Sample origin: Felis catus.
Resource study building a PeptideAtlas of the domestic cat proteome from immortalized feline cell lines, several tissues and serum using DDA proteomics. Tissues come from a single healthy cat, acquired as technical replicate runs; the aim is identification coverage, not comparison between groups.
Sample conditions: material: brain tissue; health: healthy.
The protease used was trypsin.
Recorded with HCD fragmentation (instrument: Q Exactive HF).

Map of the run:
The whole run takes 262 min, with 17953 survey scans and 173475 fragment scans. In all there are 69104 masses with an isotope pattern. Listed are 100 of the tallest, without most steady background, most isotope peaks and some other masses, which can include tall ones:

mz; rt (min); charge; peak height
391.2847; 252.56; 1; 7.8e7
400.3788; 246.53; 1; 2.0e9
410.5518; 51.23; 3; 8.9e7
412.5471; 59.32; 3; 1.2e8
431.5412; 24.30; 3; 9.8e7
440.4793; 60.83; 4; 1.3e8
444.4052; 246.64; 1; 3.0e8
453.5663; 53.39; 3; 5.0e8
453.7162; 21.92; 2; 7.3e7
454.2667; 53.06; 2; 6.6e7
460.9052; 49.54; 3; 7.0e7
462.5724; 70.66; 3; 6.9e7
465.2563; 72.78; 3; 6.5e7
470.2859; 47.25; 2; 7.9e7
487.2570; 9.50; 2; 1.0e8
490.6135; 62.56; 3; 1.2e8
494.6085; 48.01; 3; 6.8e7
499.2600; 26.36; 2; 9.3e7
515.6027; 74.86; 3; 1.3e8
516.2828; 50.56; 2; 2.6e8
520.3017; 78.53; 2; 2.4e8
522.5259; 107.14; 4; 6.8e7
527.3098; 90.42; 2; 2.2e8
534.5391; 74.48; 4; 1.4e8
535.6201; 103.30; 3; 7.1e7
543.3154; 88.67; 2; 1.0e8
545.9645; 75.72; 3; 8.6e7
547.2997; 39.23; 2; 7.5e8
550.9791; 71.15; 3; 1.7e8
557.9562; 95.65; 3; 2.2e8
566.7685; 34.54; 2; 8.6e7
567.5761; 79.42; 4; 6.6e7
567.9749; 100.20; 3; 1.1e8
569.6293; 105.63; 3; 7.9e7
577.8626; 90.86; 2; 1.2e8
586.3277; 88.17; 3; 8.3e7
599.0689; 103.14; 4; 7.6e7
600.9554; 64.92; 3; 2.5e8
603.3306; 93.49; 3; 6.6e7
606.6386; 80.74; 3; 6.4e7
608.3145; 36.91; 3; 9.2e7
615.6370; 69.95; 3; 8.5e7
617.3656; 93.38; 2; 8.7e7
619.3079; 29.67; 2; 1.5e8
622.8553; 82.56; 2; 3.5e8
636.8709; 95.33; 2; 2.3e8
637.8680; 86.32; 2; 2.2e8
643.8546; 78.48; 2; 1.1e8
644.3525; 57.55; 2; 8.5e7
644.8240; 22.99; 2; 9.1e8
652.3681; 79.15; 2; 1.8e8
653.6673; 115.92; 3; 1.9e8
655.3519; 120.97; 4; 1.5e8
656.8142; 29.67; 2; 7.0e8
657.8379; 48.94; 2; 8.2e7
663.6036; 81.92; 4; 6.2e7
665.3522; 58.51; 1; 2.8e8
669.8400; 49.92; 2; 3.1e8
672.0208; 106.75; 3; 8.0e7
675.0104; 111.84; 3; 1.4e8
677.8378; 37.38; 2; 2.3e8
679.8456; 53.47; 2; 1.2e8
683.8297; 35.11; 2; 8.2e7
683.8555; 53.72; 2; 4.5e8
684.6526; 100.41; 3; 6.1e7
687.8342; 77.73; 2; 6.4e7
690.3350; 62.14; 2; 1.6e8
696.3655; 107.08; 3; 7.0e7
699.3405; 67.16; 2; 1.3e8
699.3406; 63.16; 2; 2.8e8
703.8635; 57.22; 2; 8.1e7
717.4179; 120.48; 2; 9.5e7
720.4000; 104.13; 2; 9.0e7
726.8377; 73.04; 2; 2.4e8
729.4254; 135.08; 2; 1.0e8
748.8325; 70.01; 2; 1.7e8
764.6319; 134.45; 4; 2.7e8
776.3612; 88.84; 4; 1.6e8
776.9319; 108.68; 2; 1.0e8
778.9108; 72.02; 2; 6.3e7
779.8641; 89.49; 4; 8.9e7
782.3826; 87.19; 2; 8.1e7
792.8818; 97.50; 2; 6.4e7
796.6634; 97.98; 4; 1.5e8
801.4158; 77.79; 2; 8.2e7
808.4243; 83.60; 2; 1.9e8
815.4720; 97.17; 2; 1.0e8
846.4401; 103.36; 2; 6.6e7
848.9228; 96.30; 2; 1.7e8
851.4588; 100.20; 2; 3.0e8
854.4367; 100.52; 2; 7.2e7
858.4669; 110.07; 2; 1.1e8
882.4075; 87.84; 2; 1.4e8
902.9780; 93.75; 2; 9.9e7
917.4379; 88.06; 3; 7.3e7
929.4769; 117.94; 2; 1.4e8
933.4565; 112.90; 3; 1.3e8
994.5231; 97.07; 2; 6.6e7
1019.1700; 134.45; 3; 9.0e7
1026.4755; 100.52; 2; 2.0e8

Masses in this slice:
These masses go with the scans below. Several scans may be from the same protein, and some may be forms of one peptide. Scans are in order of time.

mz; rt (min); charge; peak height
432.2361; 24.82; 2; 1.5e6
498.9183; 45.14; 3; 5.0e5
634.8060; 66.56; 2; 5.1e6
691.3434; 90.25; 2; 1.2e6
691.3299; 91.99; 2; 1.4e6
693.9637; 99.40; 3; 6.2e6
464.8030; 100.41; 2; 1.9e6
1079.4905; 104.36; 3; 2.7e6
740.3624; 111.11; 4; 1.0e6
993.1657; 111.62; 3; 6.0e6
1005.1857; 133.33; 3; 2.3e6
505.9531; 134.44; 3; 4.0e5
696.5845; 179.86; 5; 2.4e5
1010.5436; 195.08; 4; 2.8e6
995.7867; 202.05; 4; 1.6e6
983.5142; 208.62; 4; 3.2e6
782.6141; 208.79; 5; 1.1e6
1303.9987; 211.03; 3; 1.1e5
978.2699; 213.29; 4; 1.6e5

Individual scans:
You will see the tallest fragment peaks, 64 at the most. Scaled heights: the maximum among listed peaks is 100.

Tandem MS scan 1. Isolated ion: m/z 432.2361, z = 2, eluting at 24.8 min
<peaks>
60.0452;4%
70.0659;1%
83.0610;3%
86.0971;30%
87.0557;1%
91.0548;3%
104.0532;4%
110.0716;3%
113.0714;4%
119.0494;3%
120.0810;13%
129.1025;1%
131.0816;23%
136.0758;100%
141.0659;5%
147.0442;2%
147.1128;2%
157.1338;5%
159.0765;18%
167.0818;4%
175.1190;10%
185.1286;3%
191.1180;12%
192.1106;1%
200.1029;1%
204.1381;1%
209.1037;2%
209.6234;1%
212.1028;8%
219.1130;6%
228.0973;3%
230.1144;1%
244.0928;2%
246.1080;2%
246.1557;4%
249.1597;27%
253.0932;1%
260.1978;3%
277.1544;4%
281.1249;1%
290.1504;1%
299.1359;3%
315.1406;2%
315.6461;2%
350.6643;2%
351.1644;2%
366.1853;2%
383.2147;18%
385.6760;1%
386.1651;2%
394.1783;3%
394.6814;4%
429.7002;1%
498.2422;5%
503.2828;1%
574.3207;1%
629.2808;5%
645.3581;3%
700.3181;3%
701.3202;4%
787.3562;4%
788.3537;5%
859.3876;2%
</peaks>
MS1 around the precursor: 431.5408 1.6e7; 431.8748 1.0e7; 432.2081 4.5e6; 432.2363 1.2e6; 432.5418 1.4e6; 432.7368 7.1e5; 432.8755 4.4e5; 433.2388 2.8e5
Proposed sequence: AFAAGADIK [almost certain, 98%]
Source protein: Enoyl-CoA hydratase, mitochondrial (A0ABI7X9J1)
Ion assignments: y1 = 147.1128 | y2 = 260.1978 | y5 = 503.2828 | y6 = 574.3207 | y7 = 645.3581 | b2 = 219.1130 | b3 = 290.1504 | y1-H2O = 129.1025 | a2 = 191.1180 | immonium L/I = 86.0971 | immonium F = 120.0810
Apparently also in the isolation window: YLASASAMDHAR, charge 3, m/z 431.54; its peaks: y1 = 175.1190 | y2 = 246.1557 | b2 = 277.1544 | y3 = 383.2147 | y4 = 498.2422 | y5 = 629.2808 | y6 = 700.3181 | y7 = 787.3562

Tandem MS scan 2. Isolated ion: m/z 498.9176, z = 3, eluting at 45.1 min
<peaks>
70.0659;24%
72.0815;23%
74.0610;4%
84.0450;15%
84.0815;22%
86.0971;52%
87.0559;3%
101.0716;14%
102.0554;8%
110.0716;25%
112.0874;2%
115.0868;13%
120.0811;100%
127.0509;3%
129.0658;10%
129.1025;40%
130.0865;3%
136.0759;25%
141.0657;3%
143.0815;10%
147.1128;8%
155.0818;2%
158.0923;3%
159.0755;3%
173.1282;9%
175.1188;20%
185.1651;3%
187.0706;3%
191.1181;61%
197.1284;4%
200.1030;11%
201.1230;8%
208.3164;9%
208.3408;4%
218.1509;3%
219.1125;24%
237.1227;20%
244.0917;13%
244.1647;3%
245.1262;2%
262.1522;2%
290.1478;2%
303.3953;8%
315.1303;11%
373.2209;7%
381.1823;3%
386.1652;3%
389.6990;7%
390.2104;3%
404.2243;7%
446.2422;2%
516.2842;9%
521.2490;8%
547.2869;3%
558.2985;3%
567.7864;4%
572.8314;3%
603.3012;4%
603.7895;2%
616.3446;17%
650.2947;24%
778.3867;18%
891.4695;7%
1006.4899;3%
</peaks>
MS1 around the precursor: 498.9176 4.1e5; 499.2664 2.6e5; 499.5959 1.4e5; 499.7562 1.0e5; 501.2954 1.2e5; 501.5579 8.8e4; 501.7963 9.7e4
Relative to scan 1, the neutral mass is about 631.27 Da heavier. The peaks in common include scan 1's b2 and b3. Shifted by that mass: scan 1's y1 to 778.3867 (y6 here), y2 to 891.4695 (y7 here).
Proposed sequence: AFAAGADIKEMQSR [almost certain, 99%]
Source protein: Enoyl-CoA hydratase, mitochondrial (A0ABI7X9J1)
Ion assignments: y1 = 175.1188 | y2 = 262.1522 | y3 = 390.2104 | y4 = 521.2490 | y5 = 650.2947 | y6 = 778.3867 | y6^2+ = 389.6990 | y7 = 891.4695 | y7^2+ = 446.2422 | y8 = 1006.4899 | y10^2+ = 567.7864 | y11^2+ = 603.3012 | b2 = 219.1125 | b3 = 290.1478 | y1-NH3 = 158.0923 | y2-NH3 = 245.1262 | y6-NH3^2+ = 381.1823 | a2 = 191.1181 | internal AA-CO = 115.0868 | internal AG = 129.0658 | internal AA = 143.0815 | internal AD-CO = 159.0755 | internal AD = 187.0706 | internal AAG = 200.1030 | internal GAD = 244.0917 | internal AGAD = 315.1303 | immonium E-H2O = 84.0450 | immonium K-NH3 = 84.0815 | immonium L/I = 86.0971 | immonium Q = 101.0716 | immonium E = 102.0554 | immonium R-NH3 = 112.0874 | immonium F = 120.0811

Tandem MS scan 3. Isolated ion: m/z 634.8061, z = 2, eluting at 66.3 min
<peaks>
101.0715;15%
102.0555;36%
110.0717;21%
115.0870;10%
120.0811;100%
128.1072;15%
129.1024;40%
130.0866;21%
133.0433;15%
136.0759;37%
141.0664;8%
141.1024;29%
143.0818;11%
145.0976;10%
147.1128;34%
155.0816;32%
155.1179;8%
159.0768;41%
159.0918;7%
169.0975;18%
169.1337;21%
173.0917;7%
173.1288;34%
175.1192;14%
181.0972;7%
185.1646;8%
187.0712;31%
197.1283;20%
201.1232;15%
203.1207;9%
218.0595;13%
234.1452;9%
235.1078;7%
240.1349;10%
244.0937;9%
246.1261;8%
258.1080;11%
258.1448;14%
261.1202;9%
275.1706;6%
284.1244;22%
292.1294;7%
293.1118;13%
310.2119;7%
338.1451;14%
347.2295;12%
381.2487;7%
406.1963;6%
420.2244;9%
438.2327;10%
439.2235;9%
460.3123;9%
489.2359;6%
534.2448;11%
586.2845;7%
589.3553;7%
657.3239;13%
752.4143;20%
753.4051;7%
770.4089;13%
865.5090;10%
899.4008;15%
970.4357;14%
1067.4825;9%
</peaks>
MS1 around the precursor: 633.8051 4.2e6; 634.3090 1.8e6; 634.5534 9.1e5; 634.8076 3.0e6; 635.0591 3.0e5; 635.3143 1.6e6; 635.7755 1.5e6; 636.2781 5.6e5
Proposed sequence: DAGC(+57.02)LYELTVK [almost certain, 99%]
Source protein: F-box protein 2 (FBXO2, A0ABI8ALC5)
Ion assignments: y1 = 147.1128 | y3 = 347.2295 | y4 = 460.3123 | y5 = 589.3553 | y6 = 752.4143 | y7 = 865.5090 | b2 = 187.0712 | b3 = 244.0937 | y1-H2O = 129.1024 | y1-NH3 = 130.0866 | a2 = 159.0768 | internal LYE = 406.1963 | immonium E = 102.0555 | immonium C(cam) = 133.0433 | immonium Y = 136.0759

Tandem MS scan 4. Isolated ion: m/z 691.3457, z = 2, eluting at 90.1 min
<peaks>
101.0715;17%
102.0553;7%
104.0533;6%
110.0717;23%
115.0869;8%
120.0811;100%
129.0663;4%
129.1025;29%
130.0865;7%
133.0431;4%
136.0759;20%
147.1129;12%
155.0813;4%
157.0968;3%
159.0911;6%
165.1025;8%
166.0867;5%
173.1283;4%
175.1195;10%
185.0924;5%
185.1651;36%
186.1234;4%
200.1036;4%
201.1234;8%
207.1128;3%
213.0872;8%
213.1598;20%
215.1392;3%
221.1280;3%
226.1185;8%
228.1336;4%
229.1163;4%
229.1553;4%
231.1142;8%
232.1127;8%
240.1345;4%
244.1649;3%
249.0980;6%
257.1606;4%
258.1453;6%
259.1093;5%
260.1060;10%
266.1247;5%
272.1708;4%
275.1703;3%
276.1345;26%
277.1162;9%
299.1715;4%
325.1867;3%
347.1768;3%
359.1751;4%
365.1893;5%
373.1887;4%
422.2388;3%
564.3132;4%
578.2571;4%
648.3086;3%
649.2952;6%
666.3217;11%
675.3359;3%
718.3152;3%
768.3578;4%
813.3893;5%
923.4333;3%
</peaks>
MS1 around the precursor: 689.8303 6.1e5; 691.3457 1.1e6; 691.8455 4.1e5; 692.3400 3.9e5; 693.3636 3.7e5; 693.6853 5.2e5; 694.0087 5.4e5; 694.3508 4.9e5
Proposed sequence: QHVTEAFQFQF [highly likely, 90%]
Source protein: D-3-phosphoglycerate dehydrogenase (PHGDH, A0ABI8A0S0)
Ion assignments: y1 = 166.0867 | b2 = 266.1247 | b3 = 365.1893 | b6 = 666.3217 | b7 = 813.3893 | y2-H2O = 276.1345 | y2-NH3 = 277.1162 | b2-NH3 = 249.0980 | b5-NH3 = 578.2571 | b6-H2O = 648.3086 | b6-NH3 = 649.2952 | b8-H2O = 923.4333 | a1 = 101.0715 | immonium E = 102.0553 | immonium H = 110.0717 | immonium F = 120.0811

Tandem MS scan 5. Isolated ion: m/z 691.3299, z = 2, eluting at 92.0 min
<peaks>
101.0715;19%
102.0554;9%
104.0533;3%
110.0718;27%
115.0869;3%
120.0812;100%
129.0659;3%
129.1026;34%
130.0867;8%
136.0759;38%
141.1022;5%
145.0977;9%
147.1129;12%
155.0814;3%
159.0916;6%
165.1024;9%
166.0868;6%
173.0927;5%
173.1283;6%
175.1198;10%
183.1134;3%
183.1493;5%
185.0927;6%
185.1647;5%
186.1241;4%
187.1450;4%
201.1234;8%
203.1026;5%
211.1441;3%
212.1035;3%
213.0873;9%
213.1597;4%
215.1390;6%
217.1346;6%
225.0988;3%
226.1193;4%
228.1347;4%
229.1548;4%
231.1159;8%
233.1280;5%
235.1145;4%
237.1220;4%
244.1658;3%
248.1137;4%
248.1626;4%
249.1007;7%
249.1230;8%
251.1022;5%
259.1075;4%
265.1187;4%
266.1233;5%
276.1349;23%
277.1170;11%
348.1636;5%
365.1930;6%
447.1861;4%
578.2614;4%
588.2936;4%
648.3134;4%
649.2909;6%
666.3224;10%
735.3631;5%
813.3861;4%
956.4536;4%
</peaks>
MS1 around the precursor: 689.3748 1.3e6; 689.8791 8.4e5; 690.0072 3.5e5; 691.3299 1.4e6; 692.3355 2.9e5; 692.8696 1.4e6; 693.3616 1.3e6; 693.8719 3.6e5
Same precursor as scan 4, but 2 min later. The peaks in common include scan 4's b2, b3, b6, b7 and y1.
Proposed sequence: QHVTEAFQFQF [almost certain, 99%]
Source protein: D-3-phosphoglycerate dehydrogenase (PHGDH, A0ABI8A0S0)
Ion assignments: y1 = 166.0868 | b2 = 266.1233 | b3 = 365.1930 | b6 = 666.3224 | b7 = 813.3861 | y2-H2O = 276.1349 | y2-NH3 = 277.1170 | b2-H2O = 248.1137 | b2-NH3 = 249.1007 | b3-NH3 = 348.1636 | b5-NH3 = 578.2614 | b6-H2O = 648.3134 | b6-NH3 = 649.2909 | a1 = 101.0715 | immonium E = 102.0554 | immonium H = 110.0718 | immonium F = 120.0812

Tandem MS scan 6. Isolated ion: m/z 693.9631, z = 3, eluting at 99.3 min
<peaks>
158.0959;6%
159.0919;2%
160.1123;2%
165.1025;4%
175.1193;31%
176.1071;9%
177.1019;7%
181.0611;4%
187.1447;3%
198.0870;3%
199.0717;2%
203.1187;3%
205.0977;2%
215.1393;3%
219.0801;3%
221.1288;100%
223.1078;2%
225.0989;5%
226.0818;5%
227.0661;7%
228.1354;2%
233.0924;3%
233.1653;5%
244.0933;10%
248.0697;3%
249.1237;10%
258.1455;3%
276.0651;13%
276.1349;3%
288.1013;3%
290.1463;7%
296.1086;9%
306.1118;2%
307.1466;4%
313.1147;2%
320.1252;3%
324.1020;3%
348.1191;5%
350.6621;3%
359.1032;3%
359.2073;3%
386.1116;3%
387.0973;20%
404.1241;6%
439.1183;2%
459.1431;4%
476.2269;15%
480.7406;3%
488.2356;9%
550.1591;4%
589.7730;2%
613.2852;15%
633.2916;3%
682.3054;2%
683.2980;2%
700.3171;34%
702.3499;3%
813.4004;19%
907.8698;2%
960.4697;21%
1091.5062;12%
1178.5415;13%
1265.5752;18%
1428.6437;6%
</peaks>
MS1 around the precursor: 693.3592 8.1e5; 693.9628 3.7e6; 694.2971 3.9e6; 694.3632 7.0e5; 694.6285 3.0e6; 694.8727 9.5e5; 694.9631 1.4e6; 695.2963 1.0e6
Proposed sequence: TFQDC(+57.02)YSSMFLSHWDR [almost certain, 99%]
Source protein: Enoyl-CoA hydratase, mitochondrial (A0ABI7X9J1)
Ion assignments: y1 = 175.1193 | y2 = 290.1463 | y3 = 476.2269 | y4 = 613.2852 | y4^2+ = 307.1466 | y5 = 700.3171 | y5^2+ = 350.6621 | y6 = 813.4004 | y7 = 960.4697 | y7^2+ = 480.7406 | y8 = 1091.5062 | y9 = 1178.5415 | y9^2+ = 589.7730 | y10 = 1265.5752 | y10^2+ = 633.2916 | y11 = 1428.6437 | b2 = 249.1237 | y5-H2O = 682.3054 | y14-NH3^2+ = 907.8698 | a2 = 221.1288 | internal SM = 219.0801 | internal SH = 225.0989 | internal QD = 244.0933 | internal DC(+57.02)-CO = 248.0697 | internal DC(+57.02) = 276.0651 | internal FQ = 276.1349 | internal SSM-H2O = 288.1013 | internal C(+57.02)Y-CO = 296.1086 | internal SSM = 306.1118 | internal C(+57.02)Y = 324.1020 | internal QDC(+57.02) = 404.1241 | immonium W = 159.0919

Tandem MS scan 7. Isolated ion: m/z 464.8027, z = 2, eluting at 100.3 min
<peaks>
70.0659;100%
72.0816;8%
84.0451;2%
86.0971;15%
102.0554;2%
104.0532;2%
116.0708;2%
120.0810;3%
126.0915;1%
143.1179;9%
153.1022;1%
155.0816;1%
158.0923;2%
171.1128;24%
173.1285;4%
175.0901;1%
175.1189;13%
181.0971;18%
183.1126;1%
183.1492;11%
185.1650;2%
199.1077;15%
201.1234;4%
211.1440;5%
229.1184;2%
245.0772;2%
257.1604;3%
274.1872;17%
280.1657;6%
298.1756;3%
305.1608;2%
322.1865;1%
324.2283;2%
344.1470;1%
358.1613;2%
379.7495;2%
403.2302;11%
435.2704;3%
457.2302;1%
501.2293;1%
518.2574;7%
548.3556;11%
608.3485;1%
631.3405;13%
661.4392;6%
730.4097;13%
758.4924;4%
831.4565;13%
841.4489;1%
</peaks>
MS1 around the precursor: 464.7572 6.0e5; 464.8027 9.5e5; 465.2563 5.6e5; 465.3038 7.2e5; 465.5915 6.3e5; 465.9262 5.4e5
Proposed sequence: GLPLLIFR [almost certain, 99%]
Source protein: D-3-phosphoglycerate dehydrogenase (PHGDH, A0ABI8A0S0)
Ion assignments: y1 = 175.1189 | y2 = 322.1865 | y3 = 435.2704 | y4 = 548.3556 | y5 = 661.4392 | y6 = 758.4924 | y6^2+ = 379.7495 | b2 = 171.1128 | y1-NH3 = 158.0923 | y2-NH3 = 305.1608 | b2-H2O = 153.1022 | a2 = 143.1179 | internal LP-CO = 183.1492 | internal LP = 211.1440 | internal LPL = 324.2283 | immonium P = 70.0659 | immonium L/I = 86.0971 | immonium F = 120.0810

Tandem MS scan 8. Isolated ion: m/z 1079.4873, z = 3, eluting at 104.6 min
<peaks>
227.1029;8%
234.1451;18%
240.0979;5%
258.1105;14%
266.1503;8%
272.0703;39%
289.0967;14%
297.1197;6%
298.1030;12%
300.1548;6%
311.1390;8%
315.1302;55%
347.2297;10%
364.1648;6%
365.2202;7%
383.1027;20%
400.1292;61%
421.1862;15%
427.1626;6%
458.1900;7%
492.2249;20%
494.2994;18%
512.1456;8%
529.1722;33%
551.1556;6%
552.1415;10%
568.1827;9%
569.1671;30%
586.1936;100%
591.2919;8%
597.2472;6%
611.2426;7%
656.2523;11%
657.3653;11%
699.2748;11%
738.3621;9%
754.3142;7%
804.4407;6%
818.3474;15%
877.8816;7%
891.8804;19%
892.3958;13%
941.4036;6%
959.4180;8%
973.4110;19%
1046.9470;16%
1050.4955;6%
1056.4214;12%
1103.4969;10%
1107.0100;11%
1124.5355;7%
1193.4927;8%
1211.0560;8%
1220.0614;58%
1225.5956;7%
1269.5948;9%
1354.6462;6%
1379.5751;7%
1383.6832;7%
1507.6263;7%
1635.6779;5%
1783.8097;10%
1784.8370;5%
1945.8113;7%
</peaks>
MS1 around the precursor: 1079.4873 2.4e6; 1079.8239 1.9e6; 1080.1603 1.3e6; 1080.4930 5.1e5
Proposed sequence: C(+57.02)QQ(-17.03)EGLVPEGGAEDERDHWQQFYFLSK [more likely than not, 65%] or C(+57.02)Q(-17.03)QEGLVPEGGAEDERDHWQQFYFLSK [less likely, 10%]
The fragments leave the site open.
Source protein: F-box protein 2 (FBXO2, A0ABI8ALC5), if the peptide is right
Ion assignments (first sequence): y2 = 234.1451 | y3 = 347.2297 | y4 = 494.2994 | y5 = 657.3653 | y6 = 804.4407 | y10 = 1383.6832 | y18^2+ = 1107.0100 | y20^2+ = 1220.0614 | y21^2+ = 1269.5948 | y23^2+ = 1354.6462 | b2 = 289.0967 | b3 = 400.1292 | b4 = 529.1722 | b5 = 586.1936 | b6 = 699.2748 | y20-H2O^2+ = 1211.0560 | b2-NH3 = 272.0703 | b3-NH3 = 383.1027 | b4-NH3 = 512.1456 | b5-H2O = 568.1827 | b5-NH3 = 569.1671 | internal PE = 227.1029 | internal QQ(-17.03) = 240.0979 | internal GAE = 258.1105 | internal Q(-17.03)EG = 298.1030 | internal EGL = 300.1548 | internal FY = 311.1390 | internal EGGA = 315.1302

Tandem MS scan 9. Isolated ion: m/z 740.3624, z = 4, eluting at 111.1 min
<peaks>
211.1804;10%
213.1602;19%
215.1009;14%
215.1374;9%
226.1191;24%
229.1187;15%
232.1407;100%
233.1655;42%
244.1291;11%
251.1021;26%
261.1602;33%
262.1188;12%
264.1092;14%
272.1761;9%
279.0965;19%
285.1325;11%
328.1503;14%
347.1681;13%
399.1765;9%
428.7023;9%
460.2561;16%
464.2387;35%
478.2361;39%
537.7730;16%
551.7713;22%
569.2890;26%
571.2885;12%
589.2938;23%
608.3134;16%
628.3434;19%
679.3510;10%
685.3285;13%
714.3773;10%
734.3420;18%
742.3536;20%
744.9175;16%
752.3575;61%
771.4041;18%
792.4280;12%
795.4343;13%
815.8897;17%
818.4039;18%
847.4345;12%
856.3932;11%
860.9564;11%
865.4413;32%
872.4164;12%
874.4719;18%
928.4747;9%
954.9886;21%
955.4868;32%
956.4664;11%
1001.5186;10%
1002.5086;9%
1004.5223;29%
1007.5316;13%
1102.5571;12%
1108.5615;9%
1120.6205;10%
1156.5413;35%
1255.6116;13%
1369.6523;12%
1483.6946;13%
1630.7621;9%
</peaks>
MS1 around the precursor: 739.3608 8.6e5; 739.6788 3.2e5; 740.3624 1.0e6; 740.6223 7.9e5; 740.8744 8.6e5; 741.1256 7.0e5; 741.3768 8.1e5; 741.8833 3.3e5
Proposed sequence: unknown

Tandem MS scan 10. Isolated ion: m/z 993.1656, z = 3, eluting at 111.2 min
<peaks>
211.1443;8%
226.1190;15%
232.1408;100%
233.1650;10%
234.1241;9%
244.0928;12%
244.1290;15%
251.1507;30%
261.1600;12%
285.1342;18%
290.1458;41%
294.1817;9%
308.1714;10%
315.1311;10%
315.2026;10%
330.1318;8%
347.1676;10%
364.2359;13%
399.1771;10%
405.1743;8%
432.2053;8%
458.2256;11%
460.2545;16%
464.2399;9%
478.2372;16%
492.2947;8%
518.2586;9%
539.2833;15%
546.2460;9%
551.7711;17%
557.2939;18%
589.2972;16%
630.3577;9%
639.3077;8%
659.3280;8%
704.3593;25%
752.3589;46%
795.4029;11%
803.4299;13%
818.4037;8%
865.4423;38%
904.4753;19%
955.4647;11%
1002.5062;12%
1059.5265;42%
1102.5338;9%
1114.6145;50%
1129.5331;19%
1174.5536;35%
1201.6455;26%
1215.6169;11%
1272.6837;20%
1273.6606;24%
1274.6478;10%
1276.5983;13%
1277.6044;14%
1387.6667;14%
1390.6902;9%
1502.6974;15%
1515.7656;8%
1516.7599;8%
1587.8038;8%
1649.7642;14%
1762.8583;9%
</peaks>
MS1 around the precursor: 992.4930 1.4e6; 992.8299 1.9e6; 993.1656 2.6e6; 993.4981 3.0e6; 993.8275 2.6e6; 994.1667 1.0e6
Proposed sequence: VDDKVNFHFILFN(+0.98)NVDGHLYELDGR [highly likely, 85%] or VDDKVNFHFILFNN(+0.98)VDGHLYELDGR [less likely, 10%]
The fragments leave the site open.
Source protein: Ubiquitin carboxyl-terminal hydrolase (UCHL1, A0ABI7ZPN9)
Ion assignments (first sequence): y2 = 232.1408 | y3 = 347.1676 | y4 = 460.2545 | y5 = 589.2972 | y6 = 752.3589 | y7 = 865.4423 | y8 = 1002.5062 | y9 = 1059.5265 | y10 = 1174.5536 | y12 = 1387.6667 | y13 = 1502.6974 | y14 = 1649.7642 | y15 = 1762.8583 | b3 = 330.1318 | b4 = 458.2256 | b5 = 557.2939 | b7 = 818.4037 | b8 = 955.4647 | b8^2+ = 478.2372 | b9 = 1102.5338 | b9^2+ = 551.7711 | b10 = 1215.6169 | b5-H2O = 539.2833 | internal FI-CO = 233.1650 | internal DK = 244.1290 | internal HL = 251.1507 | internal FI = 261.1600 | internal FH = 285.1342 | internal GHL = 308.1714 | internal NFH = 399.1771 | internal FHF = 432.2053 | internal NFHF = 546.2460

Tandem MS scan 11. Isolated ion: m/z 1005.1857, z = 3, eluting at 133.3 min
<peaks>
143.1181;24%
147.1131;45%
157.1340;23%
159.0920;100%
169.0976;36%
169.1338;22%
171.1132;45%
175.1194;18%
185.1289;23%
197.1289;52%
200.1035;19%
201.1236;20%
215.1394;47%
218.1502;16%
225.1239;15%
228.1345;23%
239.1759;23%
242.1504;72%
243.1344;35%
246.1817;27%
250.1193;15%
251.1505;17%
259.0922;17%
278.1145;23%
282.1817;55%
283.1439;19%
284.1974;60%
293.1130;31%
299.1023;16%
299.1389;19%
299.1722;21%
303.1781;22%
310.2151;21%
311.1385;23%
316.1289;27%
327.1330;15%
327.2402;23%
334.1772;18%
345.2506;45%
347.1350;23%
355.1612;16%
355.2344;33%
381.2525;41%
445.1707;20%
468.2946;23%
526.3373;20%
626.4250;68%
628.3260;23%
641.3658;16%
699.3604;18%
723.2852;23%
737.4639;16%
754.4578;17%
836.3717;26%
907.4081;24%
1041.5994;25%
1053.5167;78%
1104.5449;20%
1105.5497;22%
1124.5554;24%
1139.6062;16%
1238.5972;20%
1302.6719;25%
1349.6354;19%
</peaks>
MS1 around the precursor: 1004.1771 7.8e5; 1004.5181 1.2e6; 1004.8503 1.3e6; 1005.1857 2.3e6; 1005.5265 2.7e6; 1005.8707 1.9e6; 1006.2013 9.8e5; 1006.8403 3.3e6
Proposed sequence: KAQVVDLQAEGYWEELLDTAQPAIVVK [highly likely, 90%]
Source protein: F-box protein 2 (FBXO2, A0ABI8ALC5)
Ion assignments: y1 = 147.1131 | y2 = 246.1817 | y3 = 345.2506 | y6 = 626.4250 | y10 = 1041.5994 | b5 = 526.3373 | b6 = 641.3658 | b11 = 1139.6062 | b12 = 1302.6719 | y3-H2O = 327.2402 | y7-NH3 = 737.4639 | internal PAI = 282.1817 | internal AQV = 299.1722 | internal PAIV = 381.2525 | internal WEE = 445.1707 | immonium W = 159.0920
Apparently also in the isolation window: LGLALNYSVFYYEIQNAPEQAC(+57.02)HLAK, charge 3, m/z 1004.84; its peaks: b2 = 171.1132 | y2 = 218.1502 | b3 = 284.1974 | b4 = 355.2344 | y4 = 468.2946 | y5 = 628.3260 | y6 = 699.3604 | y9 = 1053.5167 | y10 = 1124.5554 | y11 = 1238.5972

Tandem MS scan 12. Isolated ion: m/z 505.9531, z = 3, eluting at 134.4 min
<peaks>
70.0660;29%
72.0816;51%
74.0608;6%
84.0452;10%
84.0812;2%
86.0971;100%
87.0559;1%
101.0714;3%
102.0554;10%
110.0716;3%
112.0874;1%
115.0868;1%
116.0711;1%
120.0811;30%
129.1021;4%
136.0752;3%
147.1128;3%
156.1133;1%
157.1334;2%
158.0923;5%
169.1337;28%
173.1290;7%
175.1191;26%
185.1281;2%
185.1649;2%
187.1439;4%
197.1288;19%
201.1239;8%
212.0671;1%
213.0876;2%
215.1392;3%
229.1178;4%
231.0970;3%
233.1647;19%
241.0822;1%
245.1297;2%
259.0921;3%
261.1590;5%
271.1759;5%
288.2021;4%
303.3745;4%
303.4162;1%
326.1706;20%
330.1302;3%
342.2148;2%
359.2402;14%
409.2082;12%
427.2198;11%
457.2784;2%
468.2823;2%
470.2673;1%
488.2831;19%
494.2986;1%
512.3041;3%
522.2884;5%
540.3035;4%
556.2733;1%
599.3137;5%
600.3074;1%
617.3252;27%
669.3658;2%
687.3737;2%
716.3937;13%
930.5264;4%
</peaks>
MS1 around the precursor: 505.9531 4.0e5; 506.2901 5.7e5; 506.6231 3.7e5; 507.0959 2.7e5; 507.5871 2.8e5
Proposed sequence: IFPVETLVEEAIR [almost certain, 99%]
Source protein: Enoyl-CoA hydratase, mitochondrial (A0ABI7X9J1)
Ion assignments: y1 = 175.1191 | y2 = 288.2021 | y3 = 359.2402 | y4 = 488.2831 | y5 = 617.3252 | y6 = 716.3937 | y8 = 930.5264 | b2 = 261.1590 | b4 = 457.2784 | b6 = 687.3737 | y1-NH3 = 158.0923 | y2-NH3 = 271.1759 | y3-NH3 = 342.2148 | y4-H2O = 470.2673 | y5-H2O = 599.3137 | b6-H2O = 669.3658 | a2 = 233.1647 | internal AI-CO = 157.1334 | internal PV-CO = 169.1337 | internal AI = 185.1281 | internal TL-CO = 187.1439 | internal PV = 197.1288 | internal VE-CO = 201.1239 | internal ET-H2O = 213.0876 | internal TL = 215.1392 | internal VE = 229.1178 | internal ET = 231.0970 | internal EE-H2O = 241.0822 | internal FP = 245.1297 | internal EE = 259.0921 | internal PVE = 326.1706 | internal EEA = 330.1302 | internal PVET = 427.2198 | internal PVETL = 540.3035 | immonium P = 70.0660 | immonium V = 72.0816 | immonium T = 74.0608 | immonium E-H2O = 84.0452 | immonium L/I = 86.0971 | immonium E = 102.0554 | immonium R-NH3 = 112.0874 | immonium F = 120.0811

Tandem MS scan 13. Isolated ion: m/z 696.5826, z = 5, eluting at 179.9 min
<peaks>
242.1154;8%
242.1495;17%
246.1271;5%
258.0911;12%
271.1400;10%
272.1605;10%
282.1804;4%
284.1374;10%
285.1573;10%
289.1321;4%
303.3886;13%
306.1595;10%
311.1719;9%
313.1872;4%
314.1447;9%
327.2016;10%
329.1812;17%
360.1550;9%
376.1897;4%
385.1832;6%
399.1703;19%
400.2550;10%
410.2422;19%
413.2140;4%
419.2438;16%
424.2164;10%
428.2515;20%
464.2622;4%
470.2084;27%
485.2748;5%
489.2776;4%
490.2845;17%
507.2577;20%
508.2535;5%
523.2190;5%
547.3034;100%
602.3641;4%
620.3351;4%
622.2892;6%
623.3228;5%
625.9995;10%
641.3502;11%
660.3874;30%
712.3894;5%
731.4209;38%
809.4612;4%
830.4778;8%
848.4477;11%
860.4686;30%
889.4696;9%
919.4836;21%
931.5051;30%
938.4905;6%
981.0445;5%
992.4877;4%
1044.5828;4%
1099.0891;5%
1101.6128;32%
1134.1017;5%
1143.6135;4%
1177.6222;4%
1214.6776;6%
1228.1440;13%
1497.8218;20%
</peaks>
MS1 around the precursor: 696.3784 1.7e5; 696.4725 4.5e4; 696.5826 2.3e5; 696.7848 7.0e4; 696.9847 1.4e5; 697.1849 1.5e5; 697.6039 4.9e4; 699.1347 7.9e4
Proposed sequence: SLAGVVNAQALTSAFSPHTKPWIGLAEALGALMR picked at isotope +1 [highly likely, 95%]
Source protein: D-3-phosphoglycerate dehydrogenase (PHGDH, A0ABI8A0S0)
Ion assignments: y2 = 306.1595 | y3 = 419.2438 | y4 = 490.2845 | y5 = 547.3034 | y6 = 660.3874 | y7 = 731.4209 | y8 = 860.4686 | y9 = 931.5051 | y10 = 1044.5828 | y11 = 1101.6128 | y12 = 1214.6776 | y14 = 1497.8218 | y18^2+ = 981.0445 | b3 = 272.1605 | b4 = 329.1812 | b5 = 428.2515 | b8 = 712.3894 | y2-NH3 = 289.1321 | b4-H2O = 311.1719 | b5-H2O = 410.2422 | a5 = 400.2550 | internal LAG = 242.1495 | internal AQA = 271.1400 | internal PW = 284.1374 | internal VNA = 285.1573 | internal VVN = 313.1872 | internal NAQ = 314.1447 | internal TKP = 327.2016 | internal NAQA = 385.1832 | internal VNAQ = 413.2140 | internal PHTK = 464.2622

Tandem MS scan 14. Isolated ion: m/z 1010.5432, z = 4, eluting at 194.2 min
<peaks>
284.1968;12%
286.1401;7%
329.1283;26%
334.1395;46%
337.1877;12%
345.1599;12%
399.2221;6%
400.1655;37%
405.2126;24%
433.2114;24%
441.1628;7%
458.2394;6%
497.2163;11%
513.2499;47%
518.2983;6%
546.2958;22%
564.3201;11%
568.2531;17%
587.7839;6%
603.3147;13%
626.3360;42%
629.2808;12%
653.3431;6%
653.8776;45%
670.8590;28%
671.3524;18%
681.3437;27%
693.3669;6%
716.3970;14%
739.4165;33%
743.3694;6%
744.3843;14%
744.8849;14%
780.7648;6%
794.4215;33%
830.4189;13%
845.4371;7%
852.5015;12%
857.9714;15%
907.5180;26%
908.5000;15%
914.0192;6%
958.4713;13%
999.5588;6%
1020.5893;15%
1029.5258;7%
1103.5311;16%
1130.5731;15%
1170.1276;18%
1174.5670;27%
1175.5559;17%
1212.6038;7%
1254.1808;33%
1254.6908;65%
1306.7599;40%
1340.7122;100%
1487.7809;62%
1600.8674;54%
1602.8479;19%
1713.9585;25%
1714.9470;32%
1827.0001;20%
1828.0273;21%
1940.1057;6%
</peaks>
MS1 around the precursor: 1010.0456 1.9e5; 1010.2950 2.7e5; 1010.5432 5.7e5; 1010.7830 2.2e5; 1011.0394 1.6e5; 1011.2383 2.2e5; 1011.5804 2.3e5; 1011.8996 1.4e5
Proposed sequence: FADVLGLEEEALGSVPAPAC(+57.02)ALLLLFPLTAQHENFRK picked at isotope +2 [almost certain, 99%]
Source protein: Ubiquitin carboxyl-terminal hydrolase (UCHL1, A0ABI7ZPN9)
Ion assignments: y4 = 564.3201 | y5 = 693.3669 | y6 = 830.4189 | y7 = 958.4713 | y8 = 1029.5258 | y9 = 1130.5731 | y11 = 1340.7122 | y11^2+ = 670.8590 | y12 = 1487.7809 | y12^2+ = 744.3843 | y13 = 1600.8674 | y14 = 1713.9585 | y15 = 1827.0001 | y15^2+ = 914.0192 | y16 = 1940.1057 | y20^2+ = 1170.1276 | y22^2+ = 1254.1808 | b3 = 334.1395 | b4 = 433.2114 | b5 = 546.2958 | b6 = 603.3147 | b7 = 716.3970 | b8 = 845.4371 | b10 = 1103.5311 | b11 = 1174.5670 | a4 = 405.2126 | a5 = 518.2983 | internal LGL = 284.1968 | internal ADV = 286.1401 | internal PAC(+57.02) = 329.1283 | internal PAPA = 337.1877 | internal C(+57.02)AL = 345.1599 | internal ADVL = 399.2221 | internal APAC(+57.02) = 400.1655 | internal PAPAC(+57.02) = 497.2163 | internal PAC(+57.02)AL = 513.2499 | internal PAPAC(+57.02)A = 568.2531 | internal PAC(+57.02)ALL = 626.3360 | y12^2+ isotope = 744.8849 | y22^2+ isotope = 1254.6908

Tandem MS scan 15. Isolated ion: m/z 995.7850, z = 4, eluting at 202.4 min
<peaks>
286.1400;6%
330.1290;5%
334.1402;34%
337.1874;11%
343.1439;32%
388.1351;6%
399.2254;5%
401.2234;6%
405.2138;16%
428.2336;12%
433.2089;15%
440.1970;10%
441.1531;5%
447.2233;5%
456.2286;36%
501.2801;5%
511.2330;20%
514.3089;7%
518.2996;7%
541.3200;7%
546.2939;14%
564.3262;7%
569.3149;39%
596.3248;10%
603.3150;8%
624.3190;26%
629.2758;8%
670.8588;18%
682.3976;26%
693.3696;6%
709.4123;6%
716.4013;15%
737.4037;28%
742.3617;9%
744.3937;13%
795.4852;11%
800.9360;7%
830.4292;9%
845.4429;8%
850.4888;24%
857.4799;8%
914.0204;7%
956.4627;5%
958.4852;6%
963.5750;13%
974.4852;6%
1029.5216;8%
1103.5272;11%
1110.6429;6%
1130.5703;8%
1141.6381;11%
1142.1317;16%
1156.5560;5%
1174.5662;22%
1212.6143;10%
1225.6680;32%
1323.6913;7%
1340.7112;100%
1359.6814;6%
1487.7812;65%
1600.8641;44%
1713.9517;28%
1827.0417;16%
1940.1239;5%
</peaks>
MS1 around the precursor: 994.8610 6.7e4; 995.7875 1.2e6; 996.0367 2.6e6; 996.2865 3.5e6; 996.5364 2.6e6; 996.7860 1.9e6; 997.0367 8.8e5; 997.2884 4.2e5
Proposed sequence: FADVLGLEEEALGSVPAPACALLLLFPLTAQHENFRK [almost certain, 99%]
Source protein: Ubiquitin carboxyl-terminal hydrolase (UCHL1, A0ABI7ZPN9)
Ion assignments: y4 = 564.3262 | y5 = 693.3696 | y6 = 830.4292 | y7 = 958.4852 | y8 = 1029.5216 | y9 = 1130.5703 | y11 = 1340.7112 | y11^2+ = 670.8588 | y12 = 1487.7812 | y12^2+ = 744.3937 | y13 = 1600.8641 | y13^2+ = 800.9360 | y14 = 1713.9517 | y14^2+ = 857.4799 | y15 = 1827.0417 | y15^2+ = 914.0204 | y16 = 1940.1239 | y20^2+ = 1141.6381 | y22^2+ = 1225.6680 | b3 = 334.1402 | b4 = 433.2089 | b5 = 546.2939 | b6 = 603.3150 | b7 = 716.4013 | b8 = 845.4429 | b9 = 974.4852 | b10 = 1103.5272 | b11 = 1174.5662 | y11-NH3 = 1323.6913 | b11-H2O = 1156.5560 | a4 = 405.2138 | a5 = 518.2996 | internal ADV = 286.1400 | internal EEA = 330.1290 | internal PAPA = 337.1874 | internal APAC = 343.1439 | internal EEE = 388.1351 | internal ADVL = 399.2254 | internal CALL = 401.2234 | internal PAPAC = 440.1970 | internal PACAL = 456.2286 | internal PAPACA = 511.2330 | internal PACALL = 569.3149 | y20^2+ isotope = 1142.1317

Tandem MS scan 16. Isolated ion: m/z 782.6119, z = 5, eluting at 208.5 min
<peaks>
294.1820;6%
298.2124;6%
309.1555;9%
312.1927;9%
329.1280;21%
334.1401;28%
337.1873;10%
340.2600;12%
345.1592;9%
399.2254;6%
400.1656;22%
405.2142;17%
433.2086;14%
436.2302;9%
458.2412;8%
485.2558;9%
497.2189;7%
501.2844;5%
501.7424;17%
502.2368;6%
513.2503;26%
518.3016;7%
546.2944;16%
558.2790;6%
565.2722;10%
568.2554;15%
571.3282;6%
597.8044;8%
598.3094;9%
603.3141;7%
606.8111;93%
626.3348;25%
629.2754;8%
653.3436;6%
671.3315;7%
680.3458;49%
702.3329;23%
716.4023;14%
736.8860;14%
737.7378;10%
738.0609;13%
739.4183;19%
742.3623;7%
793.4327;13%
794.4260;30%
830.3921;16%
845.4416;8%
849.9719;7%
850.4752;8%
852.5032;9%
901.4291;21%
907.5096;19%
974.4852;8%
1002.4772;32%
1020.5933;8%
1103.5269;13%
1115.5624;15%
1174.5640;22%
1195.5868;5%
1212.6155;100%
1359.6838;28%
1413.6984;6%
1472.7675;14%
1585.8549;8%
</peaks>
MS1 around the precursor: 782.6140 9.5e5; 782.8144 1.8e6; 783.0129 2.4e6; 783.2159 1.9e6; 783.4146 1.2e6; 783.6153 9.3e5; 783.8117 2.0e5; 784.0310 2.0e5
Against scan 15, this peptide measures about 71.09 Da lighter. The peaks in common include that scan's b4, b5, b6, b7, b8, b9, b10 and b11.
Proposed sequence: FADVLGLEEEALGSVPAPAC(+57.02)ALLLLFPLTAQHENFR [almost certain, 99%]
Source protein: Ubiquitin carboxyl-terminal hydrolase (UCHL1, A0ABI7ZPN9)
Ion assignments: y3 = 436.2302 | y4 = 565.2722 | y5 = 702.3329 | y6 = 830.3921 | y7 = 901.4291 | y8 = 1002.4772 | y8^2+ = 501.7424 | y9 = 1115.5624 | y9^2+ = 558.2790 | y10 = 1212.6155 | y10^2+ = 606.8111 | y11 = 1359.6838 | y11^2+ = 680.3458 | y12 = 1472.7675 | y12^2+ = 736.8860 | y13 = 1585.8549 | y13^2+ = 793.4327 | y14^2+ = 849.9719 | y19^3+ = 737.7378 | b3 = 334.1401 | b4 = 433.2086 | b5 = 546.2944 | b6 = 603.3141 | b7 = 716.4023 | b8 = 845.4416 | b9 = 974.4852 | b10 = 1103.5269 | b11 = 1174.5640 | y10-NH3 = 1195.5868 | y10-H2O^2+ = 597.8044 | b14-H2O = 1413.6984 | a4 = 405.2142 | a5 = 518.3016 | internal PLT-H2O = 294.1820 | internal ALL = 298.2124 | internal PLT = 312.1927 | internal PAC(+57.02) = 329.1280 | internal PAPA = 337.1873 | internal LLL = 340.2600 | internal C(+57.02)AL = 345.1592 | internal ADVL = 399.2254 | internal APAC(+57.02) = 400.1656 | internal C(+57.02)ALL = 458.2412 | internal PAPAC(+57.02) = 497.2189 | internal PAC(+57.02)AL = 513.2503 | internal PAPAC(+57.02)A = 568.2554 | internal PAC(+57.02)ALL = 626.3348 | y10-H2O^2+ isotope = 598.3094 | y14^2+ isotope = 850.4752

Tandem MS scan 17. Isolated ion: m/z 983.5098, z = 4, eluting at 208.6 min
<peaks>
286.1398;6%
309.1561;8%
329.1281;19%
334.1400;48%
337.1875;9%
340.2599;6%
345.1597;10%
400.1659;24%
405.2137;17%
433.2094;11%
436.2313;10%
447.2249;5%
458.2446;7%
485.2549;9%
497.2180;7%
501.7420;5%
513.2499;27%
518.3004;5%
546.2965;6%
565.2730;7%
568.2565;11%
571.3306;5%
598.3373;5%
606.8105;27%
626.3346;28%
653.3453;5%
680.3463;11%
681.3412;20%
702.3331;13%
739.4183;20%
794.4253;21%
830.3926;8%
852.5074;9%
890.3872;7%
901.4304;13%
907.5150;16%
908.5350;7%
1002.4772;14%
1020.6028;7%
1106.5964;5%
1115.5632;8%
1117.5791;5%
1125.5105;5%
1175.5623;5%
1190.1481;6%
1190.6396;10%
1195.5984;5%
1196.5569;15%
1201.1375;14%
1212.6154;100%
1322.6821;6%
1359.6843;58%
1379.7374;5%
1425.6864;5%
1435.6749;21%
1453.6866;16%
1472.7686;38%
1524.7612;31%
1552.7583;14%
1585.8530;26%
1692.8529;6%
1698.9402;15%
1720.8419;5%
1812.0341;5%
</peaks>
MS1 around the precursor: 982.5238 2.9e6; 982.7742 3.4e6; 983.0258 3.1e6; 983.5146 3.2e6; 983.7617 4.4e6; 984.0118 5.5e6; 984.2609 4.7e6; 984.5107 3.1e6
Compared with scan 16, the neutral mass is about 21.99 Da heavier. Recurring here: scan 16's y8^2+, y9, y10, y10^2+, y11, y11^2+, y12 and y13. Shifted by that mass: scan 16's b10 to 1125.5105, b11 to 1196.5569.
Proposed sequence: FADVLGLEEEALGSVPAPAC(+57.02)ALLLLFPLTAQHENFR plus a sodium ion in place of a proton (+21.982 Da), site not determined [highly likely, 90%]
Source protein: Ubiquitin carboxyl-terminal hydrolase (UCHL1, A0ABI7ZPN9)
Ion assignments: y3 = 436.2313 | y4 = 565.2730 | y5 = 702.3331 | y6 = 830.3926 | y7 = 901.4304 | y8 = 1002.4772 | y8^2+ = 501.7420 | y9 = 1115.5632 | y10 = 1212.6154 | y10^2+ = 606.8105 | y11 = 1359.6843 | y11^2+ = 680.3463 | y12 = 1472.7686 | y13 = 1585.8530 | y14 = 1698.9402 | y15 = 1812.0341 | y21^2+ = 1190.1481 | b3 = 334.1400 | b4 = 433.2094 | b5 = 546.2965 | b10 = 1125.5105 | b11 = 1196.5569 | b14 = 1453.6866 | b15 = 1552.7583 | b17 = 1720.8419 | y10-NH3 = 1195.5984 | b14-H2O = 1435.6749 | a4 = 405.2137 | a5 = 518.3004 | a14 = 1425.6864 | a15 = 1524.7612 | a17 = 1692.8529 | internal ADV = 286.1398 | internal PAC(+57.02) = 329.1281 | internal PAPA = 337.1875 | internal LLL = 340.2599 | internal C(+57.02)AL = 345.1597 | internal APAC(+57.02) = 400.1659 | internal C(+57.02)ALL = 458.2446 | internal PAPAC(+57.02) = 497.2180 | internal PAC(+57.02)AL = 513.2499 | internal PAPAC(+57.02)A = 568.2565 | internal PAC(+57.02)ALL = 626.3346 | y21^2+ isotope = 1190.6396

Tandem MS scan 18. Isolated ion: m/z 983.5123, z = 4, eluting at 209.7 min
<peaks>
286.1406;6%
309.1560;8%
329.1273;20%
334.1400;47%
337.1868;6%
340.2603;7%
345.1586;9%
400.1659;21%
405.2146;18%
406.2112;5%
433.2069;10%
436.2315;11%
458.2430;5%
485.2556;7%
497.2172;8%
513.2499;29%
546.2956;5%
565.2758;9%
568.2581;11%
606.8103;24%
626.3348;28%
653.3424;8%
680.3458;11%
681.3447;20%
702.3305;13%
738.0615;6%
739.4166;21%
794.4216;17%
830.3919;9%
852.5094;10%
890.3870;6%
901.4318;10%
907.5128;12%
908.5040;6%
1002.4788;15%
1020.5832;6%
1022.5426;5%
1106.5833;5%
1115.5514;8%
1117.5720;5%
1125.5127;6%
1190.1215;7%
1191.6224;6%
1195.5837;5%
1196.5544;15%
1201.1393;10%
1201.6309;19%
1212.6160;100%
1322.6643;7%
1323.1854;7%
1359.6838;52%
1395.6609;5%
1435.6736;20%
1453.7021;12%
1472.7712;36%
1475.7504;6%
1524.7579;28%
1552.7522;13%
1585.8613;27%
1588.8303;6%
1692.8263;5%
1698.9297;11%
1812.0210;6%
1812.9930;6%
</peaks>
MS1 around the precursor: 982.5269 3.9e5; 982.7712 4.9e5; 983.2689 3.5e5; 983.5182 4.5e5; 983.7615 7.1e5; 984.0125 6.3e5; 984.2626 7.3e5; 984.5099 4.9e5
The same precursor as scan 17. Shared peaks include scan 17's y10, y10^2+, y11, y11^2+, y12, y13, y14 and y15.
Proposed sequence: FADVLGLEEEALGSVPAPAC(+57.02)ALLLLFPLTAQHENFR + a sodium ion in place of a proton (+21.982 Da) (site open) [highly likely, 90%]
Source protein: Ubiquitin carboxyl-terminal hydrolase (UCHL1, A0ABI7ZPN9)
Ion assignments: y3 = 436.2315 | y4 = 565.2758 | y5 = 702.3305 | y6 = 830.3919 | y7 = 901.4318 | y8 = 1002.4788 | y9 = 1115.5514 | y10 = 1212.6160 | y10^2+ = 606.8103 | y11 = 1359.6838 | y11^2+ = 680.3458 | y12 = 1472.7712 | y13 = 1585.8613 | y14 = 1698.9297 | y15 = 1812.0210 | b3 = 334.1400 | b4 = 433.2069 | b5 = 546.2956 | b10 = 1125.5127 | b11 = 1196.5544 | b14 = 1453.7021 | b15 = 1552.7522 | y10-NH3 = 1195.5837 | b14-H2O = 1435.6736 | a4 = 405.2146 | a15 = 1524.7579 | internal ADV = 286.1406 | internal PAC(+57.02) = 329.1273 | internal PAPA = 337.1868 | internal LLL = 340.2603 | internal C(+57.02)AL = 345.1586 | internal APAC(+57.02) = 400.1659 | internal C(+57.02)ALL = 458.2430 | internal PAPAC(+57.02) = 497.2172 | internal PAC(+57.02)AL = 513.2499 | internal PAPAC(+57.02)A = 568.2581 | internal PAC(+57.02)ALL = 626.3348

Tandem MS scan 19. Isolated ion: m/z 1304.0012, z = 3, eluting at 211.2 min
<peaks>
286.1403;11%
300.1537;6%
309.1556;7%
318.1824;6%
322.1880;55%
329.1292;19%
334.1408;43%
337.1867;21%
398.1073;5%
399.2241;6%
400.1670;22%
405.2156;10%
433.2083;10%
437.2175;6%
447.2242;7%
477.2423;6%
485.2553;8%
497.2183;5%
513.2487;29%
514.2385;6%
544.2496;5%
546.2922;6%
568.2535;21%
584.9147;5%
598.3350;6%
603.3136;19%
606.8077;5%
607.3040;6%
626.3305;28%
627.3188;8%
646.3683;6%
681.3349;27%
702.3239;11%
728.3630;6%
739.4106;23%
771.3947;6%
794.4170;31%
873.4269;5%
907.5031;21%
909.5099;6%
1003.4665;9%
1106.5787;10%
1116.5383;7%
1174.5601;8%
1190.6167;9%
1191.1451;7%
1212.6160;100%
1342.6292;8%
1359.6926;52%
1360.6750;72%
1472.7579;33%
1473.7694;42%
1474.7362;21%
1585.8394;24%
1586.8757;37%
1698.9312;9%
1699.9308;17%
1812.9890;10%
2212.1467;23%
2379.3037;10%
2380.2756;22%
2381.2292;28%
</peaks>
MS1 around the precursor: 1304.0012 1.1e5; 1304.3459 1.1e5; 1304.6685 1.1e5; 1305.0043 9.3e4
Relative to scan 16, the neutral mass is about 0.96 Da heavier. The peaks in common include that scan's b3, b4, b5, b6 and b11. Moved by the same mass, divided by the ion's charge: scan 16's y9 to 1116.5383, y10^2+ to 607.3040.
Proposed sequence: FADVLGLEEEALGSVPAPAC(+57.02)ALLLLFPLTAQHEN(+0.98)FR [about even, 55%]
Source protein: Ubiquitin carboxyl-terminal hydrolase (UCHL1, A0ABI7ZPN9), if the peptide is right
Ion assignments: y2 = 322.1880 | y3 = 437.2175 | y8 = 1003.4665 | y9 = 1116.5383 | y10^2+ = 607.3040 | y11 = 1360.6750 | y12 = 1473.7694 | y14 = 1699.9308 | y15 = 1812.9890 | y19 = 2212.1467 | y19^2+ = 1106.5787 | y21 = 2380.2756 | y21^2+ = 1190.6167 | b3 = 334.1408 | b4 = 433.2083 | b5 = 546.2922 | b6 = 603.3136 | b11 = 1174.5601 | y11-H2O = 1342.6292 | y12-H2O^2+ = 728.3630 | a4 = 405.2156 | internal ADV = 286.1403 | internal GLE = 300.1537 | internal PAC(+57.02) = 329.1292 | internal PAPA = 337.1867 | internal ADVL = 399.2241 | internal APAC(+57.02) = 400.1670 | internal PAPAC(+57.02) = 497.2183 | internal PAC(+57.02)AL = 513.2487 | internal PAPAC(+57.02)A = 568.2535 | internal PAC(+57.02)ALL = 626.3305

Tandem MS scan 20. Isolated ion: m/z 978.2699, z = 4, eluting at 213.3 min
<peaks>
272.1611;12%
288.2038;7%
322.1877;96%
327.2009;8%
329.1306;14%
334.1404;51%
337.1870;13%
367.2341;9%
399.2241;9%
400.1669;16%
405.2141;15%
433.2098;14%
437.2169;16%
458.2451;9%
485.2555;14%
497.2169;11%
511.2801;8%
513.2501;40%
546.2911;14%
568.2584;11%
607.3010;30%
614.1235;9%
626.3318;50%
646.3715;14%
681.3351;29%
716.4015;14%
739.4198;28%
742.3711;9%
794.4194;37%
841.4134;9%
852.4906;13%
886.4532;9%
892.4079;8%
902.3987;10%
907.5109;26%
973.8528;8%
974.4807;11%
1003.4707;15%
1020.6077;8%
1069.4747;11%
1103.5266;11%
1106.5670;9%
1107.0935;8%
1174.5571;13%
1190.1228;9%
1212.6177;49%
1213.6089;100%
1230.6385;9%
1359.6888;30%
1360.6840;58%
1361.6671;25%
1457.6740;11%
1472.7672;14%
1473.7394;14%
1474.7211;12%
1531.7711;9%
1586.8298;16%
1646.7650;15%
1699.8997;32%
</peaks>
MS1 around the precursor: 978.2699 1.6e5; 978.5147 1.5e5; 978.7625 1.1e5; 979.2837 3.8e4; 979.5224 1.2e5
Against scan 16, the neutral mass is about 1.03 Da heavier. The peaks in common include that scan's b3, b4, b5, b7, b9, b10 and b11. Moved by the same mass: that scan's y11 to 1360.6840.
Proposed sequence: FADVLGLEEEALGSVPAPAC(+57.02)ALLLLFPLTAQHEN(+0.98)FR [highly likely, 90%]
Source protein: Ubiquitin carboxyl-terminal hydrolase (UCHL1, A0ABI7ZPN9)
Ion assignments: y2 = 322.1877 | y3 = 437.2169 | y7 = 902.3987 | y8 = 1003.4707 | y10 = 1213.6089 | y10^2+ = 607.3010 | y11 = 1360.6840 | y12 = 1473.7394 | y13 = 1586.8298 | y14 = 1699.8997 | y19^2+ = 1106.5670 | b3 = 334.1404 | b4 = 433.2098 | b5 = 546.2911 | b7 = 716.4015 | b9 = 974.4807 | b10 = 1103.5266 | b11 = 1174.5571 | a4 = 405.2141 | internal PAC(+57.02) = 329.1306 | internal PAPA = 337.1870 | internal ADVL = 399.2241 | internal APAC(+57.02) = 400.1669 | internal C(+57.02)ALL = 458.2451 | internal PAPAC(+57.02) = 497.2169 | internal PAC(+57.02)AL = 513.2501 | internal PAPAC(+57.02)A = 568.2584 | internal PAC(+57.02)ALL = 626.3318

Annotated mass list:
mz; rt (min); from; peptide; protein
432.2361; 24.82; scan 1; AFAAGADIK; Enoyl-CoA hydratase, mitochondrial (A0ABI7X9J1)
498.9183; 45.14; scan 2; AFAAGADIKEMQSR; Enoyl-CoA hydratase, mitochondrial (A0ABI7X9J1)
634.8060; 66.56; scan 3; DAGC(+57.02)LYELTVK; FBXO2
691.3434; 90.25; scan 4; QHVTEAFQFQF; PHGDH
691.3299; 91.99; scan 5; QHVTEAFQFQF; PHGDH
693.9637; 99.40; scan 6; TFQDC(+57.02)YSSMFLSHWDR; Enoyl-CoA hydratase, mitochondrial (A0ABI7X9J1)
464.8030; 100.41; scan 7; GLPLLIFR; PHGDH
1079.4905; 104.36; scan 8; C(+57.02)QQ(-17.03)EGLVPEGGAEDERDHWQQFYFLSK (uncertain); FBXO2, if the peptide is right
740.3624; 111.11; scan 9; unknown; -
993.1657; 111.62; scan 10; VDDKVNFHFILFN(+0.98)NVDGHLYELDGR (site uncertain); UCHL1
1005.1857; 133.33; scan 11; KAQVVDLQAEGYWEELLDTAQPAIVVK; FBXO2
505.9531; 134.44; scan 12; IFPVETLVEEAIR; Enoyl-CoA hydratase, mitochondrial (A0ABI7X9J1)
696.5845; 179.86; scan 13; SLAGVVNAQALTSAFSPHTKPWIGLAEALGALMR picked at isotope +1; PHGDH
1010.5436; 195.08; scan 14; FADVLGLEEEALGSVPAPAC(+57.02)ALLLLFPLTAQHENFRK picked at isotope +2; UCHL1
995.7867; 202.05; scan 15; FADVLGLEEEALGSVPAPACALLLLFPLTAQHENFRK; UCHL1
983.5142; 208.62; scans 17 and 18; FADVLGLEEEALGSVPAPAC(+57.02)ALLLLFPLTAQHENFR with a sodium ion in place of a proton (+21.982 Da) (unlocalised); UCHL1
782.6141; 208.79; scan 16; FADVLGLEEEALGSVPAPAC(+57.02)ALLLLFPLTAQHENFR; UCHL1
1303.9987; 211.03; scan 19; FADVLGLEEEALGSVPAPAC(+57.02)ALLLLFPLTAQHEN(+0.98)FR (uncertain); UCHL1, if the peptide is right
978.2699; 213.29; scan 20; FADVLGLEEEALGSVPAPAC(+57.02)ALLLLFPLTAQHEN(+0.98)FR; UCHL1

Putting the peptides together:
- Scans 1, 2, 6 and 12: 4 peptides of Enoyl-CoA hydratase, mitochondrial (A0ABI7X9J1). These scans cover residues 317-346 and 436-448 of its 514 residues.
- Scans 3 and 11: 2 peptides of F-box protein 2 (FBXO2, A0ABI8ALC5). These scans cover residues 219-245 and 253-263 of its 336 residues. Scan 8 may belong here too.
- Scans 4, 5, 7 and 13: 3 peptides of D-3-phosphoglycerate dehydrogenase (PHGDH, A0ABI8A0S0). These scans cover residues 311-344, 462-469 and 523-533 of its 533 residues.
- Scans 10, 14, 15, 16, 17, 18 and 20: 3 peptides of Ubiquitin carboxyl-terminal hydrolase (UCHL1, A0ABI7ZPN9). These scans cover residues 152-188 and 278-302 of its 347 residues. Scan 19 may belong here too.